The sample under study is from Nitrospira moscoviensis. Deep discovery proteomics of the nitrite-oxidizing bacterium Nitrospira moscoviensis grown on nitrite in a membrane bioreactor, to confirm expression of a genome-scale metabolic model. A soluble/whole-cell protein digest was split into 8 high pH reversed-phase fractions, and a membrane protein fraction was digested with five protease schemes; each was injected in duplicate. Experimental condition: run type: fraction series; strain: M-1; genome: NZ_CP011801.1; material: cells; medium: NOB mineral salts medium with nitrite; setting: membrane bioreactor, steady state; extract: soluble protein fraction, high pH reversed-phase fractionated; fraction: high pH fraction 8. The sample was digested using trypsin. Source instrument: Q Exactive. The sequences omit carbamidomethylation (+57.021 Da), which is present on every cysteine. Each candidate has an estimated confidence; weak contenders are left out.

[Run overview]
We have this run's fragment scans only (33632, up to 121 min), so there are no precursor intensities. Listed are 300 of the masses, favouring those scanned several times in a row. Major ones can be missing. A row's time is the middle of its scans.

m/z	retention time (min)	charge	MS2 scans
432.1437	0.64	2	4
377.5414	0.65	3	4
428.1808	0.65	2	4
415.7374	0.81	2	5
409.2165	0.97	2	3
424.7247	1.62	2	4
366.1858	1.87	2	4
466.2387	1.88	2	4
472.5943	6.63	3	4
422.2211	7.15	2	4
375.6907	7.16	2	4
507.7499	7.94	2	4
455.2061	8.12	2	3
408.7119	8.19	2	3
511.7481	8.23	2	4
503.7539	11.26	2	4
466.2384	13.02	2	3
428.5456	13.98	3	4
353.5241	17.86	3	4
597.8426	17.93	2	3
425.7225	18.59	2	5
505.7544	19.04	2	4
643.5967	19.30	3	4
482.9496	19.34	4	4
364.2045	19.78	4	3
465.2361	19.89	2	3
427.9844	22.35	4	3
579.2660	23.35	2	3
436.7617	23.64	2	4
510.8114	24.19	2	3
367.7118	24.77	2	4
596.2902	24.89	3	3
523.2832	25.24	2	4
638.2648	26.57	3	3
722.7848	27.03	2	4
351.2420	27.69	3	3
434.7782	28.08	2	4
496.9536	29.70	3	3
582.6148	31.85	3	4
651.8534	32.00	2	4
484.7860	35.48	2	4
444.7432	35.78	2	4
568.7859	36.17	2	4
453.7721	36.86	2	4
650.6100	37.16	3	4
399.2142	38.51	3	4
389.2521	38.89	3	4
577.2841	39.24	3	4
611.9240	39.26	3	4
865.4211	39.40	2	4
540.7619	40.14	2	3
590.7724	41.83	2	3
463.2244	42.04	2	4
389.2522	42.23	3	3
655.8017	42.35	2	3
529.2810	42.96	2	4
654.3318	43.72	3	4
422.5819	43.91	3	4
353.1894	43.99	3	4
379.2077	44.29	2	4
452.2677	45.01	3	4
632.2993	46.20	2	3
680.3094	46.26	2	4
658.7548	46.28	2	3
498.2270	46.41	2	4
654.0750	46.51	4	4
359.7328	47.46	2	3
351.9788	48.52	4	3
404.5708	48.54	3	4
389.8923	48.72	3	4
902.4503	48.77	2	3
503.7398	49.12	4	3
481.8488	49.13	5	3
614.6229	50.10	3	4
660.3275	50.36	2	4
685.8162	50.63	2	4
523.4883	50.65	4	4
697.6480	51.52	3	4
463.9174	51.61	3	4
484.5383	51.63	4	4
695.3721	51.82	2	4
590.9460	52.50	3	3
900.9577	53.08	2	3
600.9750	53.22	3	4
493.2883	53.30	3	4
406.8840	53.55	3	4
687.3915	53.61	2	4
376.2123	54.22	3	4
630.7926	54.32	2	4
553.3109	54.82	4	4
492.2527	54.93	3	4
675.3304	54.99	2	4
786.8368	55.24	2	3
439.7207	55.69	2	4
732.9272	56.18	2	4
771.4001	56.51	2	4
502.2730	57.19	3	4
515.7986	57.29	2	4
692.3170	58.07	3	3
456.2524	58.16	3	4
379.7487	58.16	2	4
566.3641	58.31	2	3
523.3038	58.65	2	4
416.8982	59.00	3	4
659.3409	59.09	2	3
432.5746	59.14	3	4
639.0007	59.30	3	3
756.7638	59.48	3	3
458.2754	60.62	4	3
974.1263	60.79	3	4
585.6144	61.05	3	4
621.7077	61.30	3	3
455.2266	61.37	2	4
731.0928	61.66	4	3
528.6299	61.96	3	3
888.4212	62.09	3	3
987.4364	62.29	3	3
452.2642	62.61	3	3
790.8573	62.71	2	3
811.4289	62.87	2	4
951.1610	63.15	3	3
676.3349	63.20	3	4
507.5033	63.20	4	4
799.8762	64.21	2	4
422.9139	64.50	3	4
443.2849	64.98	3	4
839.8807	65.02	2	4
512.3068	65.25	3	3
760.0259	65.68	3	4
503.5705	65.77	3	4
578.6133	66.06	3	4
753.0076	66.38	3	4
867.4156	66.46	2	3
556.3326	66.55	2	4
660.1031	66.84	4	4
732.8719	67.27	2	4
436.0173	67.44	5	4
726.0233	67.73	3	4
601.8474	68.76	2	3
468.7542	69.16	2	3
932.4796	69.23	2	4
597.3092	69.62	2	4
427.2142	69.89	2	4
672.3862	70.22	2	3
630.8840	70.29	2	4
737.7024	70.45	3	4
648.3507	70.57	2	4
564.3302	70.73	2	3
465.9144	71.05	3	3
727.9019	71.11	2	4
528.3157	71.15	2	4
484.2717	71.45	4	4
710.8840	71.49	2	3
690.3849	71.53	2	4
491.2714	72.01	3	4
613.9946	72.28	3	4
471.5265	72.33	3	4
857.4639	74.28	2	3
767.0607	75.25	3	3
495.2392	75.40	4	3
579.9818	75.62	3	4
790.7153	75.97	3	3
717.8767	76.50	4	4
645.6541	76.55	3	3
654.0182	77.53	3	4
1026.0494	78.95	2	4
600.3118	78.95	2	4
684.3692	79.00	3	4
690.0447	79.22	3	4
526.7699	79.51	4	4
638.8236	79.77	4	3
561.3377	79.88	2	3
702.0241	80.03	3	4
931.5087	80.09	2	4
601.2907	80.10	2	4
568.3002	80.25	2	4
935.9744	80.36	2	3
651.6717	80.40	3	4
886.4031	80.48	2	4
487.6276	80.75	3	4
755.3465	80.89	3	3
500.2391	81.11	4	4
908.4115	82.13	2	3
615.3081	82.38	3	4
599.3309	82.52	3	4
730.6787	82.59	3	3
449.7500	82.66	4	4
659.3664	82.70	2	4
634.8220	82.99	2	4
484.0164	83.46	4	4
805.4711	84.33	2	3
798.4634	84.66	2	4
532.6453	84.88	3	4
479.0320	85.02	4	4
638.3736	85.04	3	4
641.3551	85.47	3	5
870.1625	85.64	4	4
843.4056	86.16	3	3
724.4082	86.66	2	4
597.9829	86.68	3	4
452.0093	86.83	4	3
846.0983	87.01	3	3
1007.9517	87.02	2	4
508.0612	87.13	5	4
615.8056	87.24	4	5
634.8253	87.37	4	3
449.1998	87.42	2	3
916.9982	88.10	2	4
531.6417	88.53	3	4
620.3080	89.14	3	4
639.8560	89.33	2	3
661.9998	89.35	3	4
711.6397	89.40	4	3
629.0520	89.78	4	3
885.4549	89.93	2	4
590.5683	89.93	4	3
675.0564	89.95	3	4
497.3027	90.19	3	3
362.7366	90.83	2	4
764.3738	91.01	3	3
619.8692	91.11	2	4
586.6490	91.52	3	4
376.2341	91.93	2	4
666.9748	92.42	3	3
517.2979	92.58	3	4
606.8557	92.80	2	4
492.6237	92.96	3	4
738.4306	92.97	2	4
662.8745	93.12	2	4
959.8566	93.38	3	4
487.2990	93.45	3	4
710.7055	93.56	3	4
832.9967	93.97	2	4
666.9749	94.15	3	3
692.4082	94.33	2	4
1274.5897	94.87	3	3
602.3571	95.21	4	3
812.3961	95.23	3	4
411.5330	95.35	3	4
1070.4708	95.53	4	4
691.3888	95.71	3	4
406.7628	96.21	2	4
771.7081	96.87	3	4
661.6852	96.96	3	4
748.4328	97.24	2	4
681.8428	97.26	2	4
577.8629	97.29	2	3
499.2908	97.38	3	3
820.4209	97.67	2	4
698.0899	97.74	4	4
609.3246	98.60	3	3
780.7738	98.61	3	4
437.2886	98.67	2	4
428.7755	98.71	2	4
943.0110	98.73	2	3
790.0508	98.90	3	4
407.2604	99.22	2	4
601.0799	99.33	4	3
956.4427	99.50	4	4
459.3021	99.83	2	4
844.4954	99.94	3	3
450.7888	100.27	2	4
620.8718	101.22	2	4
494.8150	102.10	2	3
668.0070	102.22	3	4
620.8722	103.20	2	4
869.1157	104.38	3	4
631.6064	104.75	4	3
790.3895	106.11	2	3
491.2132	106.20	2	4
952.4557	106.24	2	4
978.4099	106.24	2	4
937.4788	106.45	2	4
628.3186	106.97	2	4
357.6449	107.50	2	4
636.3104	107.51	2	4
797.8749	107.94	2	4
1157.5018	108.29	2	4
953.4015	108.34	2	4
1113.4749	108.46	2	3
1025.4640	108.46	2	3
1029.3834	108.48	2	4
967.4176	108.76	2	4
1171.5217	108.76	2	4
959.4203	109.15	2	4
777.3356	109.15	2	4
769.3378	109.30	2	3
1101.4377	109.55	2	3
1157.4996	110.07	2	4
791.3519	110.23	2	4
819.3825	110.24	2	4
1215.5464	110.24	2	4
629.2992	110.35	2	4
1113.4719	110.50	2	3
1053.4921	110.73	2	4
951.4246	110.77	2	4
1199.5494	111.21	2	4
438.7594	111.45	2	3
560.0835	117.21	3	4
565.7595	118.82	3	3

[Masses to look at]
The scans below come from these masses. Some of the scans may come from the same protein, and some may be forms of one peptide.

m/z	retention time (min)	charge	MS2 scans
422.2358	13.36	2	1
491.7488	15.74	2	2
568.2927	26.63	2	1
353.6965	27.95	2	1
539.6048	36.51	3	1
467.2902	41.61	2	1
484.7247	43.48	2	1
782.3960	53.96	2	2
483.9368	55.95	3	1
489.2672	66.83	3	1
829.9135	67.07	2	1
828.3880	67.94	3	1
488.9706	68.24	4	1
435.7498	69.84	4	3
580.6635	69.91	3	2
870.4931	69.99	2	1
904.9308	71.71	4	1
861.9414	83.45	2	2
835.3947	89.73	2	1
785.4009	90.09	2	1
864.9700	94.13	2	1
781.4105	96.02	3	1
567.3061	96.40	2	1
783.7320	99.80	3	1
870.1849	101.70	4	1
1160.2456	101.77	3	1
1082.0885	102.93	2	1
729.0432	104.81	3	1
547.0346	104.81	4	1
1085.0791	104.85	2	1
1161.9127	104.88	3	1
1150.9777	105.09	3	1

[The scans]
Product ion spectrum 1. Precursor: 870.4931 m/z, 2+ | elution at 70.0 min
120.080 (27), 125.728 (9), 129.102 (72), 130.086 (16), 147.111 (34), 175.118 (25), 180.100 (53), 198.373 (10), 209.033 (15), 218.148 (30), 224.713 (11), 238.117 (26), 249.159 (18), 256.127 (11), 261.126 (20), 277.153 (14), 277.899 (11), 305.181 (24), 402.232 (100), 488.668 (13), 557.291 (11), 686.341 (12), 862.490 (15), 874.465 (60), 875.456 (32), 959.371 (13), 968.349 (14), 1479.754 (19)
Interpretation: YILHTHLFSLLPSAK
Probability: 0.90
Could also be: n/a
From: Putative SAM-dependent methyltransferase (NITMOv2_3497, A0A0K2GGA7)
Assignments: 120.080 (immonium F); 129.102 (y(1)-H2O); 130.086 (y(1)-NH3); 147.111 (y(1)); 218.148 (y(2)); 238.117 (internal-PSA-H2O); 249.159 (a(2)); 256.127 (internal-PSA); 277.153 (b(2)); 305.181 (y(3)); 402.232 (y(4)); 862.490 (y(8))

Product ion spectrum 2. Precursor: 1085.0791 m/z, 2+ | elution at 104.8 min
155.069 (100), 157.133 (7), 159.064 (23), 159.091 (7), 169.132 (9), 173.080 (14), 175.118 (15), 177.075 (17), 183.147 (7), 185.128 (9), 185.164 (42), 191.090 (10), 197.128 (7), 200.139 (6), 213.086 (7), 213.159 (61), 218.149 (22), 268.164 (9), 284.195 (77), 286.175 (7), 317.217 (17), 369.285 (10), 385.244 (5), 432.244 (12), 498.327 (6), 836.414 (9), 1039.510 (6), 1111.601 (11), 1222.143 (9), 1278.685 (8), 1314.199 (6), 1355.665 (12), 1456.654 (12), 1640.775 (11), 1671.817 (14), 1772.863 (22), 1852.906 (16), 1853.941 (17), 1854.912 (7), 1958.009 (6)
Interpretation: VIAITGGSDMIGILNFLDVAK + a sodium ion in place of a proton (+21.982 Da) (site open)
Probability: 0.40
Could also be: n/a
From: Signal transduction response regulator, receiver domain (NITMOv2_0172, A0A0K2G7M4), if the peptide is right
Assignments: 157.133 (internal-IA-CO); 185.128 (internal-IA); 185.164 (a(2)); 200.139 (y(2)-H2O); 213.159 (b(2)); 218.149 (y(2)); 268.164 (internal-AIT-H2O); 284.195 (b(3)); 286.175 (internal-AIT); 317.217 (y(3)); 432.244 (y(4)); 498.327 (b(5)); 836.414 (b(9)); 1671.817 (y(16)); 1772.863 (y(17))

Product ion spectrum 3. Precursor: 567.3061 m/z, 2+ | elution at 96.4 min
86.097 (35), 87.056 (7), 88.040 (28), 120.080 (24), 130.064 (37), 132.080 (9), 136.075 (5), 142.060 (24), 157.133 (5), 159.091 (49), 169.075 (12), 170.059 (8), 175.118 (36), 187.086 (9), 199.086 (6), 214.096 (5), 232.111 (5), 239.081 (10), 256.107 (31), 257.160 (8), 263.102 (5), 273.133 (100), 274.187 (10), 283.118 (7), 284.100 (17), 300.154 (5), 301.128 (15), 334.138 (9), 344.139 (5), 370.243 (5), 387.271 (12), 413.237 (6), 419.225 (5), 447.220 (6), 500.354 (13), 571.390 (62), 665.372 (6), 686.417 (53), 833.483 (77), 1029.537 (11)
Interpretation: NWFDALLVR
Probability: 0.99
Could also be: n/a
From: Putative SAM-dependent methyltransferase (NITMOv2_3497, A0A0K2GGA7)
Assignments: 86.097 (immonium L/I); 87.056 (a(1)); 88.040 (immonium D); 120.080 (immonium F); 159.091 (immonium W); 175.118 (y(1)); 257.160 (y(2)-NH3); 263.102 (internal-FD); 273.133 (a(2)); 274.187 (y(2)); 283.118 (b(2)-H2O); 284.100 (b(2)-NH3); 300.154 (internal-DAL); 301.128 (b(2)); 334.138 (internal-FDA); 370.243 (y(3)-NH3); 387.271 (y(3)); 413.237 (internal-DALL); 447.220 (internal-FDAL); 500.354 (y(4)); 571.390 (y(5)); 686.417 (y(6)); 833.483 (y(7))

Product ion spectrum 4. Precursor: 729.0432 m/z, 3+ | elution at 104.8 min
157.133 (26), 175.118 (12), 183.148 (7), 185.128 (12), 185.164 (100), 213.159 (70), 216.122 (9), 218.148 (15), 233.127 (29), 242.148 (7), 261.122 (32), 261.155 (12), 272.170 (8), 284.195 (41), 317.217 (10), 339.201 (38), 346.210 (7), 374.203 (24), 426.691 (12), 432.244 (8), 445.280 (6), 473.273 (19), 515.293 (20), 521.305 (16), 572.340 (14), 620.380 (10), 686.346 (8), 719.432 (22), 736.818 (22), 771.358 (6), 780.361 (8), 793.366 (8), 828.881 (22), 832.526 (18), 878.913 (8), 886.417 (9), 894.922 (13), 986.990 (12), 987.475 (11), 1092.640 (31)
Interpretation: VIAITGGSDMIGILNFLDVAK, carrying a calcium ion in place of two protons (+37.947 Da) at an undetermined site
Probability: 0.40
Could also be: n/a
From: Signal transduction response regulator, receiver domain (NITMOv2_0172, A0A0K2G7M4), if the peptide is right
Assignments: 185.164 (a(2)); 213.159 (b(2)); 218.148 (y(2)); 284.195 (b(3)); 317.217 (y(3)); 432.244 (y(4)); 886.417 (y(17)-NH3^2); 894.922 (y(17)^2); 986.990 (y(19)^2)

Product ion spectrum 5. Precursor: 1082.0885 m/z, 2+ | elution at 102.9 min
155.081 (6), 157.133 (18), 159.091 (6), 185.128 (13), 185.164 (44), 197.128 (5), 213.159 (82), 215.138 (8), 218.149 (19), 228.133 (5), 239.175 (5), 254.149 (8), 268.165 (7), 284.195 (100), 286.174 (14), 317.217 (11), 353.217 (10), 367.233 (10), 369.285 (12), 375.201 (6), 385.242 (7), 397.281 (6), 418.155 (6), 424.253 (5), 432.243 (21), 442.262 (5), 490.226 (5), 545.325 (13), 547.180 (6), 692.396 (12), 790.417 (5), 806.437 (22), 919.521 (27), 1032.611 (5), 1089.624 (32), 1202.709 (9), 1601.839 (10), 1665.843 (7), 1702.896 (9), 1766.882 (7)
Interpretation: VIAITGGSDM(ox)IGILNFLDVAK
Probability: 0.99
Could also be: n/a
From: Signal transduction response regulator, receiver domain (NITMOv2_0172, A0A0K2G7M4)
Assignments: 157.133 (internal-IA-CO); 185.128 (internal-IA); 185.164 (a(2)); 197.128 (internal-IT-H2O); 213.159 (b(2)); 215.138 (internal-IT); 218.149 (y(2)); 228.133 (internal-LN); 268.165 (internal-AIT-H2O); 284.195 (b(3)); 286.174 (internal-AIT); 317.217 (y(3)); 369.285 (a(4)); 375.201 (internal-LNF); 397.281 (b(4)); 432.243 (y(4)); 490.226 (internal-NFLD); 545.325 (y(5)); 692.396 (y(6)); 806.437 (y(7)); 919.521 (y(8)); 1032.611 (y(9)); 1089.624 (y(10)); 1202.709 (y(11)); 1601.839 (y(16)-CH4SO); 1665.843 (y(16)); 1702.896 (y(17)-CH4SO); 1766.882 (y(17))

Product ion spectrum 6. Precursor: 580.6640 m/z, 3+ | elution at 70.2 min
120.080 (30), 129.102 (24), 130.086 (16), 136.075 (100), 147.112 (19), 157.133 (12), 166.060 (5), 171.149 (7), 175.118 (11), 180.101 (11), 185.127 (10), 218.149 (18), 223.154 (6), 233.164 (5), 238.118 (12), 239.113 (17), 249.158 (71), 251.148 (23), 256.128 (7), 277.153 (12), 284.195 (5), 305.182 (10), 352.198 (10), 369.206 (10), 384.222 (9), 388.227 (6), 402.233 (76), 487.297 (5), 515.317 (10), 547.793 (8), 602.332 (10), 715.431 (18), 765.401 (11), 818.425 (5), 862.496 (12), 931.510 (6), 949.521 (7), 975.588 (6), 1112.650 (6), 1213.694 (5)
Same neutral mass as scan 1, in a different charge state and at about the same time. Recurring here: scan 1's b(2), y(1), y(2), y(3), y(4) and y(8).
Interpretation: YILHTHLFSLLPSAK
Probability: 0.99
Could also be: n/a
From: Putative SAM-dependent methyltransferase (NITMOv2_3497, A0A0K2GGA7)
Assignments: 120.080 (immonium F); 129.102 (y(1)-H2O); 130.086 (y(1)-NH3); 136.075 (immonium Y); 147.112 (y(1)); 218.149 (y(2)); 223.154 (internal-LH-CO); 238.118 (internal-PSA-H2O); 239.113 (internal-HT); 249.158 (a(2)); 251.148 (internal-LH); 256.128 (internal-PSA); 277.153 (b(2)); 305.182 (y(3)); 352.198 (internal-LHT); 384.222 (y(4)-H2O); 402.233 (y(4)); 515.317 (y(5)); 547.793 (b(9)-H2O^2); 715.431 (y(7)); 765.401 (b(6)); 862.496 (y(8)); 975.588 (y(9)); 1112.650 (y(10)); 1213.694 (y(11))

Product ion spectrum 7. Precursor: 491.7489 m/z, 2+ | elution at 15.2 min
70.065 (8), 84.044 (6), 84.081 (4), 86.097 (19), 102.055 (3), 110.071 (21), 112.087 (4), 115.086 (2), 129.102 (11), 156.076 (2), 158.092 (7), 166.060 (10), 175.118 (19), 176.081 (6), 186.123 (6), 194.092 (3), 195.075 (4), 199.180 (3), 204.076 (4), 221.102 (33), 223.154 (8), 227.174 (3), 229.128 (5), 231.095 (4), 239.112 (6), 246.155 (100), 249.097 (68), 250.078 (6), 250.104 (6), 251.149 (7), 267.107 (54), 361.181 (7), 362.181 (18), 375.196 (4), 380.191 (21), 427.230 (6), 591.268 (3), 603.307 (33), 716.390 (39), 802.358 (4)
Interpretation: EHLIEDAR
Probability: 0.99
Could also be: n/a
From: Glucose-1-phosphate adenylyltransferase (glgC1, A0A0K2GD78)
Assignments: 84.044 (immonium E-H2O); 86.097 (immonium L/I); 102.055 (a(1)); 110.071 (immonium H); 112.087 (immonium R-NH3); 158.092 (y(1)-NH3); 175.118 (y(1)); 199.180 (internal-LI-CO); 223.154 (internal-HL-CO); 227.174 (internal-LI); 229.128 (y(2)-NH3); 239.112 (a(2)); 246.155 (y(2)); 249.097 (b(2)-H2O); 251.149 (internal-HL); 267.107 (b(2)); 361.181 (y(3)); 362.181 (b(3)-H2O); 380.191 (b(3)); 427.230 (y(7)^2); 603.307 (y(5)); 716.390 (y(6))

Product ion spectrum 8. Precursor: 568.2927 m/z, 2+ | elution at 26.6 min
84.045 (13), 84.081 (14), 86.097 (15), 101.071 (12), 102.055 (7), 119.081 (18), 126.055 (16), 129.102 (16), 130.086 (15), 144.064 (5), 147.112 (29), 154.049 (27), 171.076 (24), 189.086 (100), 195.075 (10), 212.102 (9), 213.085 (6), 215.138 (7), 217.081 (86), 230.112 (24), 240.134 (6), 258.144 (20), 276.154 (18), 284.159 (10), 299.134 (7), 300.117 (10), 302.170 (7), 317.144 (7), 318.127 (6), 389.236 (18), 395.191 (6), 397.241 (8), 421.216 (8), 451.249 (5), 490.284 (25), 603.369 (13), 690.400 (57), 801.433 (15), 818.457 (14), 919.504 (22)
Interpretation: SETQSLTLEK
Probability: 0.99
Could also be: n/a
From: Putative Murein lipoprotein (Modular protein) (NITMOv2_2049, A0A0K2GBY7)
Assignments: 84.045 (immonium E-H2O); 84.081 (immonium K-NH3); 86.097 (immonium L/I); 101.071 (immonium Q); 102.055 (immonium E); 129.102 (y(1)-H2O); 130.086 (y(1)-NH3); 147.112 (y(1)); 189.086 (a(2)); 212.102 (internal-TQ-H2O); 215.138 (internal-LT); 217.081 (b(2)); 230.112 (internal-TQ); 258.144 (y(2)-H2O); 276.154 (y(2)); 284.159 (internal-SLT-H2O); 299.134 (internal-TQS-H2O); 300.117 (b(3)-H2O); 302.170 (internal-SLT); 317.144 (internal-TQS); 318.127 (b(3)); 389.236 (y(3)); 451.249 (y(8)-H2O^2); 490.284 (y(4)); 603.369 (y(5)); 690.400 (y(6)); 801.433 (y(7)-NH3); 818.457 (y(7)); 919.504 (y(8))

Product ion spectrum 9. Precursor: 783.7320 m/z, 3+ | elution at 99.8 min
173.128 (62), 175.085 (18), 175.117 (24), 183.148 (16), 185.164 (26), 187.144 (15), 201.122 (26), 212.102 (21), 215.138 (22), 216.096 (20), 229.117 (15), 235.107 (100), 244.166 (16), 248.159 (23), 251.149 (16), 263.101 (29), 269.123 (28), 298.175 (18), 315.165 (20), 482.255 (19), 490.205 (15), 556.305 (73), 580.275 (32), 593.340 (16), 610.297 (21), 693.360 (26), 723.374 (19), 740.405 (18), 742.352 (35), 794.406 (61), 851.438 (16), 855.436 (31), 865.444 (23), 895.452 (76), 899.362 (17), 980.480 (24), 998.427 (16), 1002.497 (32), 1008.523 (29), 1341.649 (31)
Interpretation: DFSGVVHIFPNGAITTLSNMTK
Probability: 0.90
Could also be: n/a
From: Putative Small-conductance mechanosensitive ion channel (NITMOv2_3885, A0A0K2GI23)
Assignments: 173.128 (internal-LS-CO); 187.144 (internal-IT-CO); 201.122 (internal-LS); 212.102 (internal-PN); 215.138 (internal-IT); 235.107 (a(2)); 248.159 (y(2)); 251.149 (internal-HI); 263.101 (b(2)); 269.123 (internal-PNG); 315.165 (internal-LSN); 580.275 (y(5)); 693.360 (y(6)); 742.352 (b(7)); 794.406 (y(7)); 855.436 (b(8)); 895.452 (y(8)); 1002.497 (b(9)); 1008.523 (y(9)); 1341.649 (b(13))

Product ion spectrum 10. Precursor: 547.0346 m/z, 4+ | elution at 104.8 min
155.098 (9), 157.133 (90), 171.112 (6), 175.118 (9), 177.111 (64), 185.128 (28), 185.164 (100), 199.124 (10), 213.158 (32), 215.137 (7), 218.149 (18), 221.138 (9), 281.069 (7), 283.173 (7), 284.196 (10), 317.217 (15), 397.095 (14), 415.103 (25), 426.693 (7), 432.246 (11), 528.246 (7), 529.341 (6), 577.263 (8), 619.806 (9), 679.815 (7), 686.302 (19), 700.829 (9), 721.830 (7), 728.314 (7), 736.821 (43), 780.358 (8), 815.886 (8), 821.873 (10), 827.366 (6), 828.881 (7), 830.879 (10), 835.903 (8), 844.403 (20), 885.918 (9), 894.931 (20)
Interpretation: VIAITGGSDMIGILNFLDVAK with a calcium ion in place of two protons (+37.947 Da); the site is not settled
Probability: 0.40
Could also be: n/a
From: Signal transduction response regulator, receiver domain (NITMOv2_0172, A0A0K2G7M4), if the peptide is right
Assignments: 185.164 (a(2)); 213.158 (b(2)); 218.149 (y(2)); 284.196 (b(3)); 317.217 (y(3)); 432.246 (y(4)); 815.886 (y(15)^2); 835.903 (y(16)-NH3^2); 844.403 (y(16)^2); 885.918 (y(17)-H2O^2); 894.931 (y(17)^2)

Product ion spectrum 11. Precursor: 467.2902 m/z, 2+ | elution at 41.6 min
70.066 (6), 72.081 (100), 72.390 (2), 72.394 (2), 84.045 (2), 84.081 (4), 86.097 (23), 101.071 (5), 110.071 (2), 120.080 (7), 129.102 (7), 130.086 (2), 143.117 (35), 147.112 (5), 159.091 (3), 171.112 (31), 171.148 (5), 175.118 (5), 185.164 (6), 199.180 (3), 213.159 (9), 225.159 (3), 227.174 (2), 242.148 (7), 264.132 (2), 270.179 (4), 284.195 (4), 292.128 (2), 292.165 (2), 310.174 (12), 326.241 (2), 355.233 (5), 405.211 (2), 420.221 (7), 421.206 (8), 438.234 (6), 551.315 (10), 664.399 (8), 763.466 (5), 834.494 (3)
Interpretation: VAVLIQYK
Probability: 0.99
Could also be: n/a
From: Glucose-1-phosphate adenylyltransferase (glgC1, A0A0K2GD78)
Assignments: 72.081 (immonium V); 84.045 (immonium Q-NH3); 84.081 (immonium K-NH3); 86.097 (immonium L/I); 101.071 (immonium Q); 129.102 (y(1)-H2O); 130.086 (y(1)-NH3); 143.117 (a(2)); 147.112 (y(1)); 171.112 (b(2)); 185.164 (internal-VL-CO); 199.180 (internal-LI-CO); 213.159 (internal-VL); 227.174 (internal-LI); 242.148 (internal-IQ); 264.132 (internal-QY-CO); 270.179 (b(3)); 284.195 (internal-AVL); 292.128 (internal-QY); 292.165 (y(2)-H2O); 310.174 (y(2)); 326.241 (internal-VLI); 355.233 (internal-LIQ); 405.211 (internal-IQY); 420.221 (y(3)-H2O); 421.206 (y(3)-NH3); 438.234 (y(3)); 551.315 (y(4)); 664.399 (y(5)); 763.466 (y(6))

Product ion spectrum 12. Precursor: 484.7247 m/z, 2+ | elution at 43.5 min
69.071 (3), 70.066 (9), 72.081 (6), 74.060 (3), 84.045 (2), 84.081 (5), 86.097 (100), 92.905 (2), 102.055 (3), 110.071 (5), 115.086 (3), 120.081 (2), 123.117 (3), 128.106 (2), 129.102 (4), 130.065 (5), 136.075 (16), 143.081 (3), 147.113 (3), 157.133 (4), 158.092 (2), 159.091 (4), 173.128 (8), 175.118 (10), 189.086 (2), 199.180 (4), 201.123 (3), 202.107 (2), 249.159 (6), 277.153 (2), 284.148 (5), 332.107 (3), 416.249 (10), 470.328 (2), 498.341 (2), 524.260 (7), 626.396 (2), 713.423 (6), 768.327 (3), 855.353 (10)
Interpretation: ISEDWYR
Probability: 0.98
Could also be: n/a
From: Glucose-1-phosphate adenylyltransferase (glgC1, A0A0K2GD78)
Assignments: 84.045 (immonium E-H2O); 86.097 (immonium L/I); 102.055 (immonium E); 136.075 (immonium Y); 158.092 (y(1)-NH3); 159.091 (immonium W); 173.128 (a(2)); 175.118 (y(1)); 201.123 (b(2)); 332.107 (internal-SED); 524.260 (y(3)); 768.327 (y(5)); 855.353 (y(6))

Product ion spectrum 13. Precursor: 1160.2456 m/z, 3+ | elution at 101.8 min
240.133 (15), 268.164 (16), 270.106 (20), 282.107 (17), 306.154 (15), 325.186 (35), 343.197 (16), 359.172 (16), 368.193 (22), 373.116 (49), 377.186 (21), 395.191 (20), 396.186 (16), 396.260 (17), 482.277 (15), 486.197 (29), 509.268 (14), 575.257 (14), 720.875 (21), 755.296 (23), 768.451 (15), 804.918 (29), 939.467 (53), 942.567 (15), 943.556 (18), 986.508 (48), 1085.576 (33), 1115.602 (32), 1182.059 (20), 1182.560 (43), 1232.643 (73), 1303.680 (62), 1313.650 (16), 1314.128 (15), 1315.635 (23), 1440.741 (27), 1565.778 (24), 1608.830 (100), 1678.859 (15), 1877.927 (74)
Interpretation: ITQFTEKPAVPDCIPGDPAHAFVSMGIYLFR via the M+1 peak
Probability: 0.90
Could also be: n/a
From: Glucose-1-phosphate adenylyltransferase (glgC1, A0A0K2GD78)
Assignments: 268.164 (internal-PAV); 270.106 (internal-PGD); 306.154 (internal-PAH); 325.186 (b(3)-H2O); 343.197 (b(3)); 373.116 (internal-PDC); 396.260 (internal-KPAV); 486.197 (internal-PDCI); 575.257 (internal-PGDPAH); 720.875 (y(12)^2); 804.918 (y(14)^2); 939.467 (y(17)^2); 986.508 (y(8)); 1085.576 (y(9)); 1115.602 (b(10)); 1182.059 (y(21)^2); 1182.560 (y(21)^2 13C); 1232.643 (y(10)); 1303.680 (y(11)); 1315.635 (y(24)^2); 1440.741 (y(12)); 1608.830 (y(14)); 1877.927 (y(17))

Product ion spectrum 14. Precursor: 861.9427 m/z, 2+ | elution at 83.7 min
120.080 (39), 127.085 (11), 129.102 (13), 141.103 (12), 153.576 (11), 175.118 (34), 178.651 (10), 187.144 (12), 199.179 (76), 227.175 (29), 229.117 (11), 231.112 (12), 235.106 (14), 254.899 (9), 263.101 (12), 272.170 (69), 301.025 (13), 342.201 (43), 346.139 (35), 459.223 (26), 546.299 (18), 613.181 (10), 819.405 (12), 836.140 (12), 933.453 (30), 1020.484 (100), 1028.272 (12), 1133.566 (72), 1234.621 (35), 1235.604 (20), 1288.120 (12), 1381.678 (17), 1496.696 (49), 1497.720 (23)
Interpretation: IIDFTLSNCLNSGLR
Probability: 0.99
Could also be: n/a
From: Glucose-1-phosphate adenylyltransferase (glgC1, A0A0K2GD78)
Assignments: 120.080 (immonium F); 175.118 (y(1)); 199.179 (a(2)); 227.175 (b(2)); 229.117 (internal-ID); 235.106 (internal-DF-CO); 263.101 (internal-DF); 342.201 (b(3)); 546.299 (y(5)); 819.405 (y(7)); 933.453 (y(8)); 1020.484 (y(9)); 1133.566 (y(10)); 1234.621 (y(11)); 1381.678 (y(12)); 1496.696 (y(13))

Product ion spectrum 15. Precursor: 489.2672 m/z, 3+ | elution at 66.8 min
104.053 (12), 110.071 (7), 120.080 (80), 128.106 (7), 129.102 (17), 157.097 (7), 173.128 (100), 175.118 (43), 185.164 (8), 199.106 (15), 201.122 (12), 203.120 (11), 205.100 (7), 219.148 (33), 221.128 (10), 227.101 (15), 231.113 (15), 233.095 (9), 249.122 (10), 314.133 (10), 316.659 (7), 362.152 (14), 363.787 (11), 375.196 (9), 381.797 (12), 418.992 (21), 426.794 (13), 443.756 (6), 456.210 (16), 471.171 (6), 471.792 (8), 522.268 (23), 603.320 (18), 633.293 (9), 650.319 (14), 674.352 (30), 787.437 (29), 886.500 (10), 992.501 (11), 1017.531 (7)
Interpretation: SIFTMVLAGGKGER
Probability: 0.90
Could also be: n/a
From: Glucose-1-phosphate adenylyltransferase (glgC1, A0A0K2GD78)
Assignments: 104.053 (immonium M); 120.080 (immonium F); 173.128 (a(2)); 175.118 (y(1)); 201.122 (b(2)); 203.120 (internal-MV-CO); 205.100 (internal-TM-CO); 221.128 (internal-FT-CO); 231.113 (internal-MV); 233.095 (internal-TM); 249.122 (internal-FT); 443.756 (y(9)^2); 603.320 (y(6)); 674.352 (y(7)); 787.437 (y(8)); 886.500 (y(9)); 1017.531 (y(10))

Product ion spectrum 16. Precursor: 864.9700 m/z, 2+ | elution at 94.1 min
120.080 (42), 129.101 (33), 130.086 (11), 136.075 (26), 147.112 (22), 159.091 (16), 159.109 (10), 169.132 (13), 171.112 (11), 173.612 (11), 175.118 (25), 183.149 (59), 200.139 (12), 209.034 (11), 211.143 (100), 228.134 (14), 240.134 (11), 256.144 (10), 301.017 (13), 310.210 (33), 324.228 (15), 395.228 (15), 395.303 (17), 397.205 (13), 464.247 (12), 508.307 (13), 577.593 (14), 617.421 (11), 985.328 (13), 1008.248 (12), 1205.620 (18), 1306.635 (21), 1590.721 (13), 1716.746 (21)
Interpretation: IPLVTGDEPIADIFTK
Probability: 0.90
Could also be: n/a
From: Cytochrome c domain-containing protein (NITMOv2_3783, A0A0K2GH44)
Assignments: 120.080 (immonium F); 129.101 (y(1)-H2O); 130.086 (y(1)-NH3); 147.112 (y(1)); 183.149 (a(2)); 211.143 (b(2)); 310.210 (internal-PLV); 324.228 (b(3)); 395.228 (y(3)); 397.205 (internal-PIAD); 508.307 (y(4)); 1205.620 (y(11)); 1306.635 (y(12))

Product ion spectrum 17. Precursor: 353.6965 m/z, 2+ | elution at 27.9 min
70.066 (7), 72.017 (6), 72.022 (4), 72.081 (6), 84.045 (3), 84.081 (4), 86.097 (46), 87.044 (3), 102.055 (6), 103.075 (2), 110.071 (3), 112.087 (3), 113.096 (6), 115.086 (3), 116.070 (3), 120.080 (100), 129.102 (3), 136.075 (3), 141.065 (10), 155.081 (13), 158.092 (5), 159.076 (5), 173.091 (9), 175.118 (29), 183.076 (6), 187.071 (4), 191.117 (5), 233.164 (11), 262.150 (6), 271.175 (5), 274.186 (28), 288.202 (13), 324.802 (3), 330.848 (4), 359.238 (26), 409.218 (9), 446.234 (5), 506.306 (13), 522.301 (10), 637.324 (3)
Interpretation: no confident match

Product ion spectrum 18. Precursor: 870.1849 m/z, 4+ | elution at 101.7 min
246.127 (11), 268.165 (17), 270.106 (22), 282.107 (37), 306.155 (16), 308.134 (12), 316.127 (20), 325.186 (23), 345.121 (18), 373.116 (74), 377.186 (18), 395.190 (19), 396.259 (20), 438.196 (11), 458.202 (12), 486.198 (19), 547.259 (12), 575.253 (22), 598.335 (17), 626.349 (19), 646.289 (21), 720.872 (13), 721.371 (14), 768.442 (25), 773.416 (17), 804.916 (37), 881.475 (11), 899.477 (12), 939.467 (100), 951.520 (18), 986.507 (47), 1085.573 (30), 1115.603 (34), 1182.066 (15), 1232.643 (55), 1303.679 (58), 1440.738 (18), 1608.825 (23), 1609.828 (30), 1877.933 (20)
Interpretation: ITQFTEKPAVPDCIPGDPAHAFVSMGIYLFR
Probability: 0.90
Could also be: n/a
From: Glucose-1-phosphate adenylyltransferase (glgC1, A0A0K2GD78)
Assignments: 268.165 (internal-PAV); 270.106 (internal-PGD); 306.155 (internal-PAH); 325.186 (b(3)-H2O); 373.116 (internal-PDC); 396.259 (internal-KPAV); 438.196 (internal-PGDPA); 486.198 (internal-PDCI); 575.253 (internal-PGDPAH); 598.335 (y(4)); 720.872 (y(12)^2); 721.371 (y(12)^2 13C); 768.442 (y(6)); 804.916 (y(14)^2); 899.477 (y(7)); 939.467 (y(17)^2); 986.507 (y(8)); 1085.573 (y(9)); 1115.603 (b(10)); 1182.066 (y(21)^2); 1232.643 (y(10)); 1303.679 (y(11)); 1440.738 (y(12)); 1608.825 (y(14)); 1609.828 (y(14) 13C); 1877.933 (y(17))

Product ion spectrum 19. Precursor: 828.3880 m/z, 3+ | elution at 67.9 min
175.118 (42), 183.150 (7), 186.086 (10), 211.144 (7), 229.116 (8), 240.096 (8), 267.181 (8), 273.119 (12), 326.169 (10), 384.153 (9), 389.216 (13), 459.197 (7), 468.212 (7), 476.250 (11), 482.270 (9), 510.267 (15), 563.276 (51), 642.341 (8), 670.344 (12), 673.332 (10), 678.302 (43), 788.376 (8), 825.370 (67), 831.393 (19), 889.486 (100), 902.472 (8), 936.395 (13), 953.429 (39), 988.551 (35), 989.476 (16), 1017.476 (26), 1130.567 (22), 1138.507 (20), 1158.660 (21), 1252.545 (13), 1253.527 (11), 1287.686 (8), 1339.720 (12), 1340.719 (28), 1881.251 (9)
Interpretation: TATVHYTGWLTNGQQFDSSVDR
Probability: 0.99
Could also be: n/a
From: Peptidyl-prolyl cis-trans isomerase (fbp, A0A0K2G7T4)
Assignments: 175.118 (y(1)); 186.086 (internal-GQ); 273.119 (y(2)-NH3); 389.216 (y(3)); 459.197 (internal-HYTG); 468.212 (y(8)-H2O^2); 476.250 (y(4)); 482.270 (a(5)); 510.267 (b(5)); 563.276 (y(5)); 673.332 (b(6)); 678.302 (y(6)); 825.370 (y(7)); 831.393 (b(8)); 936.395 (y(8)-NH3); 953.429 (y(8)); 989.476 (a(9)); 1017.476 (b(9)); 1130.567 (b(10)); 1138.507 (y(10)); 1252.545 (y(11))

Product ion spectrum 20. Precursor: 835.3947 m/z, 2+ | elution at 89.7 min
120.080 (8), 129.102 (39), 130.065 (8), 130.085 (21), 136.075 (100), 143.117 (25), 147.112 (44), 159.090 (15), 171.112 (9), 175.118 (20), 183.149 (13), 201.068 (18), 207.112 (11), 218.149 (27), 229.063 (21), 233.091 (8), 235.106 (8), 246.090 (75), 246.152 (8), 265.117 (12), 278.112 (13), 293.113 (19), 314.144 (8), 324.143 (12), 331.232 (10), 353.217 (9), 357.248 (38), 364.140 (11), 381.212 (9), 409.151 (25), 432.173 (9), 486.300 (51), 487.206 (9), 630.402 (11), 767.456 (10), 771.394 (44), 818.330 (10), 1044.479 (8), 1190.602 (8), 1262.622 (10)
Interpretation: MNYAEMYHWLLAK
Probability: 0.99
Could also be: n/a
From: Glucose-1-phosphate adenylyltransferase (glgC1, A0A0K2GD78)
Assignments: 129.102 (y(1)-H2O); 130.085 (y(1)-NH3); 136.075 (immonium Y); 147.112 (y(1)); 159.090 (immonium W); 207.112 (internal-YA-CO); 218.149 (y(2)); 229.063 (b(2)-NH3); 235.106 (internal-YA); 246.090 (b(2)); 278.112 (internal-NY); 324.143 (internal-HW); 331.232 (y(3)); 409.151 (b(3)); 487.206 (internal-YHW); 630.402 (y(5)); 767.456 (y(6)); 1190.602 (y(9))

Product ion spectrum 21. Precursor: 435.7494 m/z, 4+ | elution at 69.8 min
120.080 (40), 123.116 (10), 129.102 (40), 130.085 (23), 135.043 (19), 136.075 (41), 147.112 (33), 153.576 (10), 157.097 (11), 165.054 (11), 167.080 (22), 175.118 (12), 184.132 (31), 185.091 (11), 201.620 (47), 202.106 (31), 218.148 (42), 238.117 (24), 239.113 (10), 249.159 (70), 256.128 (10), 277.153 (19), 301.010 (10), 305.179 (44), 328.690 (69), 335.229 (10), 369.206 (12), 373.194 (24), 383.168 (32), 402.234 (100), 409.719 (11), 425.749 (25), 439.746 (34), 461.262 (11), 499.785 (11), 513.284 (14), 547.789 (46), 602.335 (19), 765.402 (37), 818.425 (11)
Same neutral mass as scan 6, in a different charge state and at about the same time. Recurring here: that scan's b(2), b(6), y(1), y(2), y(3) and y(4).
Interpretation: YILHTHLFSLLPSAK
Probability: 0.99
Could also be: n/a
From: Putative SAM-dependent methyltransferase (NITMOv2_3497, A0A0K2GGA7)
Assignments: 120.080 (immonium F); 129.102 (y(1)-H2O); 130.085 (y(1)-NH3); 136.075 (immonium Y); 147.112 (y(1)); 157.097 (internal-PS-CO); 167.080 (internal-PS-H2O); 185.091 (internal-PS); 201.620 (y(4)^2); 218.148 (y(2)); 238.117 (internal-PSA-H2O); 239.113 (internal-HT); 249.159 (a(2)); 256.128 (internal-PSA); 277.153 (b(2)); 305.179 (y(3)); 402.234 (y(4)); 439.746 (b(7)^2); 513.284 (b(8)^2); 547.789 (b(9)-H2O^2); 765.402 (b(6))

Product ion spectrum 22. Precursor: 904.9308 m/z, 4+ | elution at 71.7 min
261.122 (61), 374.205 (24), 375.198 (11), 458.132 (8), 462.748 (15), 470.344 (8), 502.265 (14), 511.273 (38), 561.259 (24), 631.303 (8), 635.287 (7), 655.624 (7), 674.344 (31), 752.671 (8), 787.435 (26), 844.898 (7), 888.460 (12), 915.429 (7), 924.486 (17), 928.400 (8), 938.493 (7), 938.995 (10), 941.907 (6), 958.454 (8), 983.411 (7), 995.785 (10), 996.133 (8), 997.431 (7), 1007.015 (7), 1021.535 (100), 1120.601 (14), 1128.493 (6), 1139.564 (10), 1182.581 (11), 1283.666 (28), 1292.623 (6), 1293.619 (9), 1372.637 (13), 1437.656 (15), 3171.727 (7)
Interpretation: LEPYLQECGYSTYHTGPTHVYVPHLIGEEAR
Probability: 0.90
Could also be: n/a
From: Putative SAM-dependent methyltransferase (NITMOv2_3497, A0A0K2GGA7)
Assignments: 261.122 (internal-PY); 374.205 (y(10)^3); 375.198 (y(3)); 462.748 (y(8)^2); 502.265 (y(9)-H2O^2); 511.273 (y(9)^2); 561.259 (y(5)); 631.303 (internal-PYLQE); 674.344 (y(6)); 787.435 (y(7)); 915.429 (y(24)^3); 924.486 (y(8)); 938.493 (y(17)^2); 938.995 (y(17)^2 13C); 941.907 (b(16)-NH3^2); 958.454 (y(25)^3); 1007.015 (y(18)^2); 1021.535 (y(9)); 1120.601 (y(10)); 1182.581 (y(21)^2); 1283.666 (y(11)); 1292.623 (y(23)^2); 1372.637 (y(24)^2)

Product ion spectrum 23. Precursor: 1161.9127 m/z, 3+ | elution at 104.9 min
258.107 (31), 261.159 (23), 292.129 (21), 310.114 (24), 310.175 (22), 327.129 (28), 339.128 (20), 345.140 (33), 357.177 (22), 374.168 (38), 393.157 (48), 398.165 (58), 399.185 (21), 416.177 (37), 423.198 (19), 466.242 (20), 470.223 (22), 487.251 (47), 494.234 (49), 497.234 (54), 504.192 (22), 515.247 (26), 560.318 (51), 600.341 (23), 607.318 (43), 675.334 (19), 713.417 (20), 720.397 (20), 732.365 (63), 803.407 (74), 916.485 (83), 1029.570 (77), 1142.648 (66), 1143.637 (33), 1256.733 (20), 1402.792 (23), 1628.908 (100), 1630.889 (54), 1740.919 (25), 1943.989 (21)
Interpretation: GTADAVYQNMFLIDGEQPEFLLILAGDHIYK via the M+2 peak
Probability: 0.85
Could also be: n/a
From: Glucose-1-phosphate adenylyltransferase (glgC1, A0A0K2GD78)
Assignments: 258.107 (internal-EQ); 261.159 (internal-FL); 292.129 (internal-YQ); 310.114 (internal-GDH); 310.175 (y(2)); 327.129 (b(4)-H2O); 345.140 (b(4)); 357.177 (internal-ADAV); 374.168 (internal-PEF); 393.157 (internal-NMF); 398.165 (b(5)-H2O); 416.177 (b(5)); 423.198 (internal-GDHI); 487.251 (a(6)); 497.234 (b(6)-H2O); 515.247 (b(6)); 560.318 (y(4)); 600.341 (internal-PEFLL); 713.417 (internal-PEFLLI); 732.365 (y(6)); 803.407 (y(7)); 916.485 (y(8)); 1029.570 (y(9)); 1142.648 (y(10)); 1402.792 (y(12)); 1628.908 (y(14))

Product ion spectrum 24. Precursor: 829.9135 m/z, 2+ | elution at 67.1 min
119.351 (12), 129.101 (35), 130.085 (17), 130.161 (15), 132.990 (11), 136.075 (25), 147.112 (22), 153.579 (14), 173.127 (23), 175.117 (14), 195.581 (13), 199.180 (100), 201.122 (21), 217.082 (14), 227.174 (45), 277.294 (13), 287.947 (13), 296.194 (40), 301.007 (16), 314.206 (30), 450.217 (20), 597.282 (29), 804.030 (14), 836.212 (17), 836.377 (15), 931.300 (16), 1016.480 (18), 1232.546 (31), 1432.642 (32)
Interpretation: IISLSEYQQFSSEK
Probability: 0.99
Could also be: n/a
From: Cupin type-2 domain-containing protein (NITMOv2_3236, A0A0K2GFA1)
Assignments: 129.101 (y(1)-H2O); 130.085 (y(1)-NH3); 136.075 (immonium Y); 147.112 (y(1)); 173.127 (internal-IS-CO); 199.180 (a(2)); 201.122 (internal-IS); 217.082 (internal-SE); 227.174 (b(2)); 296.194 (b(3)-H2O); 314.206 (b(3)); 450.217 (y(4)); 597.282 (y(5)); 836.377 (y(7)-NH3); 1016.480 (y(8)); 1232.546 (y(10)); 1432.642 (y(12))

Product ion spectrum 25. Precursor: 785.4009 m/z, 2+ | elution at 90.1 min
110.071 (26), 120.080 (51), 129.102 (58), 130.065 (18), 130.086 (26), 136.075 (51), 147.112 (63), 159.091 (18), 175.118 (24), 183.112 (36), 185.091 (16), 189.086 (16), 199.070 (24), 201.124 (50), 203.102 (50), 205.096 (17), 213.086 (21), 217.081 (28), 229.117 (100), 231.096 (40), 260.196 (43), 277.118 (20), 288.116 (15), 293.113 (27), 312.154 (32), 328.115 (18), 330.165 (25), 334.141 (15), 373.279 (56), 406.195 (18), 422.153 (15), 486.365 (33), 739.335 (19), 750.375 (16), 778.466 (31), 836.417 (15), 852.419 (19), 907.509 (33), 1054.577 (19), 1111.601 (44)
Interpretation: LDTEGFEYEILLK
Probability: 0.99
Could also be: n/a
From: Putative SAM-dependent methyltransferase (NITMOv2_3497, A0A0K2GGA7)
Assignments: 120.080 (immonium F); 129.102 (y(1)-H2O); 130.086 (y(1)-NH3); 136.075 (immonium Y); 147.112 (y(1)); 189.086 (internal-DT-CO); 199.070 (internal-DT-H2O); 201.124 (a(2)); 203.102 (internal-TE-CO); 205.096 (internal-GF); 213.086 (internal-TE-H2O); 217.081 (internal-DT); 229.117 (b(2)); 231.096 (internal-TE); 260.196 (y(2)); 277.118 (internal-FE); 288.116 (internal-TEG); 293.113 (internal-EY); 312.154 (b(3)-H2O); 330.165 (b(3)); 334.141 (internal-EGF); 373.279 (y(3)); 406.195 (internal-YEI); 422.153 (internal-EYE); 486.365 (y(4)); 778.466 (y(6)); 907.509 (y(7)); 1054.577 (y(8)); 1111.601 (y(9))

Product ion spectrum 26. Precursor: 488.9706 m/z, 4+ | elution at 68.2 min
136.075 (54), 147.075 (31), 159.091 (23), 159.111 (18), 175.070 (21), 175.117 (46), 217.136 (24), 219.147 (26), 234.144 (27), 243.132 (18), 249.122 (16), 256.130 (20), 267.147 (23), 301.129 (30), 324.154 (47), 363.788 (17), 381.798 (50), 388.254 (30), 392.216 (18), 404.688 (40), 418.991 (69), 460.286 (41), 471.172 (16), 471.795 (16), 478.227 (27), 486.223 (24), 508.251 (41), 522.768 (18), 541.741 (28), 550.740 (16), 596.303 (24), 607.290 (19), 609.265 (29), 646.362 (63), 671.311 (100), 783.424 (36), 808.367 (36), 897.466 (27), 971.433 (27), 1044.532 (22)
Interpretation: KFSDMMIEYHYGFER
Probability: 0.99
Could also be: n/a
From: Putative SAM-dependent methyltransferase (NITMOv2_3497, A0A0K2GGA7)
Assignments: 136.075 (immonium Y); 175.117 (y(1)); 404.688 (y(6)^2); 478.227 (b(4)); 486.223 (y(7)^2); 508.251 (y(4)); 541.741 (y(8)-H2O^2); 550.740 (y(8)^2); 607.290 (y(9)^2); 609.265 (b(5)); 671.311 (y(5)); 808.367 (y(6)); 971.433 (y(7))
Probably mixed in: SSVFFNHWLTAR [z=3] - 175.070 (b(2)); 460.286 (y(4)); 646.362 (y(5)); 783.424 (y(6)); 897.466 (y(7)); 1044.532 (y(8))

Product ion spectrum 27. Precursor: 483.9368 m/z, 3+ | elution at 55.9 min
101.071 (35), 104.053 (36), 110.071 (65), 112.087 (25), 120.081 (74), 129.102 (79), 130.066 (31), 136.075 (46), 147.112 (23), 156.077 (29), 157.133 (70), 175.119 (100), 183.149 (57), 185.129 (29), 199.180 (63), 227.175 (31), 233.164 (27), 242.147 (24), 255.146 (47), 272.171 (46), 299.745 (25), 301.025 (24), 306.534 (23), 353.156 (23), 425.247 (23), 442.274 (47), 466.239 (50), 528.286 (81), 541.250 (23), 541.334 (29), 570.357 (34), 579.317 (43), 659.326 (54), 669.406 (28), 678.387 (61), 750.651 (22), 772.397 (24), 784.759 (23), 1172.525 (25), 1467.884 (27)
Interpretation: SAHGILVLMGQAPR
Probability: 0.99
Could also be: n/a
From: PilZ domain-containing protein (NITMOv2_4104, A0A0K2GHT0)
Assignments: 101.071 (immonium Q); 104.053 (immonium M); 110.071 (immonium H); 112.087 (immonium R-NH3); 175.119 (y(1)); 255.146 (y(2)-NH3); 272.171 (y(2)); 353.156 (b(4)); 466.239 (b(5)); 528.286 (y(5)); 579.317 (b(6)); 659.326 (y(6)); 678.387 (b(7))

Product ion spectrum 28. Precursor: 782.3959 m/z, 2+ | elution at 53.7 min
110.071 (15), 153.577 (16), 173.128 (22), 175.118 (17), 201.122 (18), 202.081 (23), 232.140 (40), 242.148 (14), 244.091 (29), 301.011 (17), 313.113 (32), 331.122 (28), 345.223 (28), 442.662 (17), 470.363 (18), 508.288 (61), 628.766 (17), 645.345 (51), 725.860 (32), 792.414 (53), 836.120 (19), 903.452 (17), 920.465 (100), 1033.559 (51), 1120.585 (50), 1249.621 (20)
Interpretation: LSNESIQFHYLGR
Probability: 0.99
Could also be: n/a
From: Putative SAM-dependent methyltransferase (NITMOv2_3497, A0A0K2GGA7)
Assignments: 110.071 (immonium H); 173.128 (a(2)); 175.118 (y(1)); 201.122 (b(2)); 202.081 (internal-SN); 232.140 (y(2)); 242.148 (internal-IQ); 244.091 (internal-NE); 313.113 (internal-SNE-H2O); 331.122 (internal-SNE); 345.223 (y(3)); 508.288 (y(4)); 645.345 (y(5)); 725.860 (y(12)^2); 792.414 (y(6)); 903.452 (y(7)-NH3); 920.465 (y(7)); 1033.559 (y(8)); 1120.585 (y(9)); 1249.621 (y(10))

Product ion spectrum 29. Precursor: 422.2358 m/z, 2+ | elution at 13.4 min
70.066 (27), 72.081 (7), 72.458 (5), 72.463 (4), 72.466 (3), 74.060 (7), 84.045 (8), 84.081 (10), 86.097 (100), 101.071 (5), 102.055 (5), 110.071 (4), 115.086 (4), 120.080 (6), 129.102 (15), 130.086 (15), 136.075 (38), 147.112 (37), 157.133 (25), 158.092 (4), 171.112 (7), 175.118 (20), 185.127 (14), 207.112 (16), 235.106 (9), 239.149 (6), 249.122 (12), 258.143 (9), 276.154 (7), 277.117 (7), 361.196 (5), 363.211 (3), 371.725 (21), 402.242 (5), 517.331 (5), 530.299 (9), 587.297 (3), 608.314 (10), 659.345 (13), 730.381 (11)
Interpretation: LAEQNIR
Probability: 0.99
Could also be: n/a
From: Putative SAM-dependent methyltransferase (NITMOv2_3497, A0A0K2GGA7)
Assignments: 84.045 (immonium E-H2O); 86.097 (immonium L/I); 101.071 (immonium Q); 102.055 (immonium E); 157.133 (a(2)); 158.092 (y(1)-NH3); 175.118 (y(1)); 185.127 (b(2)); 402.242 (y(3)); 530.299 (y(4)); 659.345 (y(5)); 730.381 (y(6))

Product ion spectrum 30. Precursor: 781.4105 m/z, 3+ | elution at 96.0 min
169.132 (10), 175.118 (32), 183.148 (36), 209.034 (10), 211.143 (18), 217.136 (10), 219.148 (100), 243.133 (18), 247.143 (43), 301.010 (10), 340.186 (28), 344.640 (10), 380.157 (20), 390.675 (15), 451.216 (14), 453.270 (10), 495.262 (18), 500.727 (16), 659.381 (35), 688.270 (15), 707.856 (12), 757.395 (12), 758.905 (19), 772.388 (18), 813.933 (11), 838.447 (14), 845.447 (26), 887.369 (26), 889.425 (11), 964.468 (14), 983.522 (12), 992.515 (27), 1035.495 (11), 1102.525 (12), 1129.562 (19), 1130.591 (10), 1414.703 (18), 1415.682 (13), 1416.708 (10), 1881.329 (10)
Interpretation: FVEPIEIVGVEHFADSAVNIR via the M+1 peak
Probability: 0.99
Could also be: n/a
From: Putative Small-conductance mechanosensitive ion channel (NITMOv2_3885, A0A0K2GI23)
Assignments: 175.118 (y(1)); 183.148 (internal-PI-CO); 211.143 (internal-PI); 219.148 (a(2)); 243.133 (internal-IE); 247.143 (b(2)); 340.186 (internal-EPI); 453.270 (internal-PIEI); 659.381 (y(6)); 707.856 (y(13)^2); 757.395 (y(14)^2); 813.933 (y(15)^2); 845.447 (y(8)); 983.522 (y(18)^2); 992.515 (y(9)); 1129.562 (y(10)); 1414.703 (y(13))

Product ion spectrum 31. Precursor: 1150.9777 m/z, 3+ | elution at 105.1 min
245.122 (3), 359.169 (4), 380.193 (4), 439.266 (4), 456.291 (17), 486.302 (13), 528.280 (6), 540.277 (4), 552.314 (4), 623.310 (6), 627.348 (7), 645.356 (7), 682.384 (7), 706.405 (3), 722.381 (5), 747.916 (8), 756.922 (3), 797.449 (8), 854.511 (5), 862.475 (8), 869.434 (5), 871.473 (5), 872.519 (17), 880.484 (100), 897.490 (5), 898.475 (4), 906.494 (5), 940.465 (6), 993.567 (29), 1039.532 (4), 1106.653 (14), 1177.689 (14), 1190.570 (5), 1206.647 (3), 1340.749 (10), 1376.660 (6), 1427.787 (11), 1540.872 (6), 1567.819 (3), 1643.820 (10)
Interpretation: KVPFSLTVPAGATAATVEAVLSYALIPTPEPALR
Probability: 0.90
Could also be: n/a
From: Cytochrome c-552/4 domain-containing protein (NITMOv2_3615, A0A0K2GHB7)
Assignments: 439.266 (y(4)-NH3); 456.291 (y(4)); 645.356 (internal-PFSLTV); 682.384 (y(6)); 706.405 (b(15)^2); 747.916 (b(16)-H2O^2); 756.922 (b(16)^2); 797.449 (b(17)-H2O^2); 854.511 (b(8)-H2O); 862.475 (y(8)-H2O); 872.519 (b(8)); 880.484 (y(8)); 897.490 (b(19)-H2O^2); 906.494 (b(19)^2); 993.567 (y(9)); 1106.653 (y(10)); 1177.689 (y(11)); 1340.749 (b(14)); 1427.787 (y(13)); 1540.872 (y(14))

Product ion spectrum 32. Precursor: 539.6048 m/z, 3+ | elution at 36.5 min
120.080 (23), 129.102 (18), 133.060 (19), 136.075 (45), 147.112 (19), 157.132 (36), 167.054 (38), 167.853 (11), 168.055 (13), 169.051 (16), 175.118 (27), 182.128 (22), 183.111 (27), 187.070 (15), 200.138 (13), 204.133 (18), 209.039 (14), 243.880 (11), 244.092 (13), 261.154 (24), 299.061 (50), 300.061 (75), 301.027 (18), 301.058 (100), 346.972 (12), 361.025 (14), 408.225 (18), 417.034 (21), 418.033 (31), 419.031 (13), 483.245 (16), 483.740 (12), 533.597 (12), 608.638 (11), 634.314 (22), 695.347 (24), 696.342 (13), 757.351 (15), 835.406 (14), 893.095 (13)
Interpretation: QVGEALRNDPEFGGK
Probability: 0.90
Could also be: n/a
From: Putative Small-conductance mechanosensitive ion channel (NITMOv2_3885, A0A0K2GI23)
Assignments: 120.080 (immonium F); 129.102 (y(1)-H2O); 147.112 (y(1)); 200.138 (a(2)); 204.133 (y(2)); 261.154 (y(3)); 408.225 (y(4)); 483.245 (b(9)-H2O^2); 533.597 (p-H2O^3); 634.314 (y(6))

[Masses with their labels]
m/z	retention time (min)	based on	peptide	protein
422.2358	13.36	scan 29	LAEQNIR	Putative SAM-dependent methyltransferase (A0A0K2GGA7)
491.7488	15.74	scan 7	EHLIEDAR	glgC1
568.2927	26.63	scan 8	SETQSLTLEK	Putative Murein lipoprotein (Modular protein) (A0A0K2GBY7)
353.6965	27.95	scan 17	not assigned	-
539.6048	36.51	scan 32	QVGEALRNDPEFGGK	Putative Small-conductance mechanosensitive ion channel (A0A0K2GI23)
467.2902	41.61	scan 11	VAVLIQYK	glgC1
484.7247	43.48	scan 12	ISEDWYR	glgC1
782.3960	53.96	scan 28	LSNESIQFHYLGR	Putative SAM-dependent methyltransferase (A0A0K2GGA7)
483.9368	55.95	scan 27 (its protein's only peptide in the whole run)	SAHGILVLMGQAPR	PilZ domain-containing protein (A0A0K2GHT0) (rests on one peptide)
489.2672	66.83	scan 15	SIFTMVLAGGKGER	glgC1
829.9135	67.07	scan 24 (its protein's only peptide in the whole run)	IISLSEYQQFSSEK	Cupin type-2 domain-containing protein (A0A0K2GFA1) (rests on one peptide)
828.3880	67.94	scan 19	TATVHYTGWLTNGQQFDSSVDR	fbp
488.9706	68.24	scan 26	KFSDMMIEYHYGFER	Putative SAM-dependent methyltransferase (A0A0K2GGA7)
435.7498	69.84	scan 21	YILHTHLFSLLPSAK	Putative SAM-dependent methyltransferase (A0A0K2GGA7)
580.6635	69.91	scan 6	YILHTHLFSLLPSAK	Putative SAM-dependent methyltransferase (A0A0K2GGA7)
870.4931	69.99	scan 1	YILHTHLFSLLPSAK	Putative SAM-dependent methyltransferase (A0A0K2GGA7)
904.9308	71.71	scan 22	LEPYLQECGYSTYHTGPTHVYVPHLIGEEAR	Putative SAM-dependent methyltransferase (A0A0K2GGA7)
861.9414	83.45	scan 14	IIDFTLSNCLNSGLR	glgC1
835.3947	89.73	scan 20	MNYAEMYHWLLAK	glgC1
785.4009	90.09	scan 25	LDTEGFEYEILLK	Putative SAM-dependent methyltransferase (A0A0K2GGA7)
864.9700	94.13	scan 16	IPLVTGDEPIADIFTK	Cytochrome c domain-containing protein (A0A0K2GH44)
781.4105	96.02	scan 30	FVEPIEIVGVEHFADSAVNIR via the M+1 peak	Putative Small-conductance mechanosensitive ion channel (A0A0K2GI23)
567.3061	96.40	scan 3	NWFDALLVR	Putative SAM-dependent methyltransferase (A0A0K2GGA7)
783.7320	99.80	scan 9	DFSGVVHIFPNGAITTLSNMTK	Putative Small-conductance mechanosensitive ion channel (A0A0K2GI23)
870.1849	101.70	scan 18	ITQFTEKPAVPDCIPGDPAHAFVSMGIYLFR	glgC1
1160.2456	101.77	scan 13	ITQFTEKPAVPDCIPGDPAHAFVSMGIYLFR via the M+1 peak	glgC1
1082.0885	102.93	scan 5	VIAITGGSDM(ox)IGILNFLDVAK	Signal transduction response regulator, receiver domain (A0A0K2G7M4)
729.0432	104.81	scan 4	VIAITGGSDMIGILNFLDVAK with a calcium ion in place of two protons (+37.947 Da) (unlocalised) (only a guess)	Signal transduction response regulator, receiver domain (A0A0K2G7M4), if the peptide is right
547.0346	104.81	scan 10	VIAITGGSDMIGILNFLDVAK plus a calcium ion in place of two protons (+37.947 Da), site not determined (only a guess)	Signal transduction response regulator, receiver domain (A0A0K2G7M4), if the peptide is right
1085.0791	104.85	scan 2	VIAITGGSDMIGILNFLDVAK and a sodium ion in place of a proton (+21.982 Da), position not fixed by the fragments (only a guess)	Signal transduction response regulator, receiver domain (A0A0K2G7M4), if the peptide is right
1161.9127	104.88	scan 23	GTADAVYQNMFLIDGEQPEFLLILAGDHIYK via the M+2 peak	glgC1
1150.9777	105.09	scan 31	KVPFSLTVPAGATAATVEAVLSYALIPTPEPALR	Cytochrome c-552/4 domain-containing protein (A0A0K2GHB7)

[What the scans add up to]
- Scans 1, 3, 6, 21, 22, 25, 26, 28 and 29: 7 peptides of Putative SAM-dependent methyltransferase (NITMOv2_3497, A0A0K2GGA7). These scans cover residues 31-39, 66-93, 164-170, 236-248 and 256-301 of its 314 residues.
- Scans 7, 11, 12, 13, 14, 15, 18, 20 and 23: 8 peptides of Glucose-1-phosphate adenylyltransferase (glgC1, A0A0K2GD78). These scans cover residues 3-16, 37-51, 53-60, 92-142, 172-202 and 208-215 of its 412 residues.
- Scans 9, 30 and 32: 3 peptides of Putative Small-conductance mechanosensitive ion channel (NITMOv2_3885, A0A0K2GI23). These scans cover residues 165-186 and 212-247 of its 308 residues.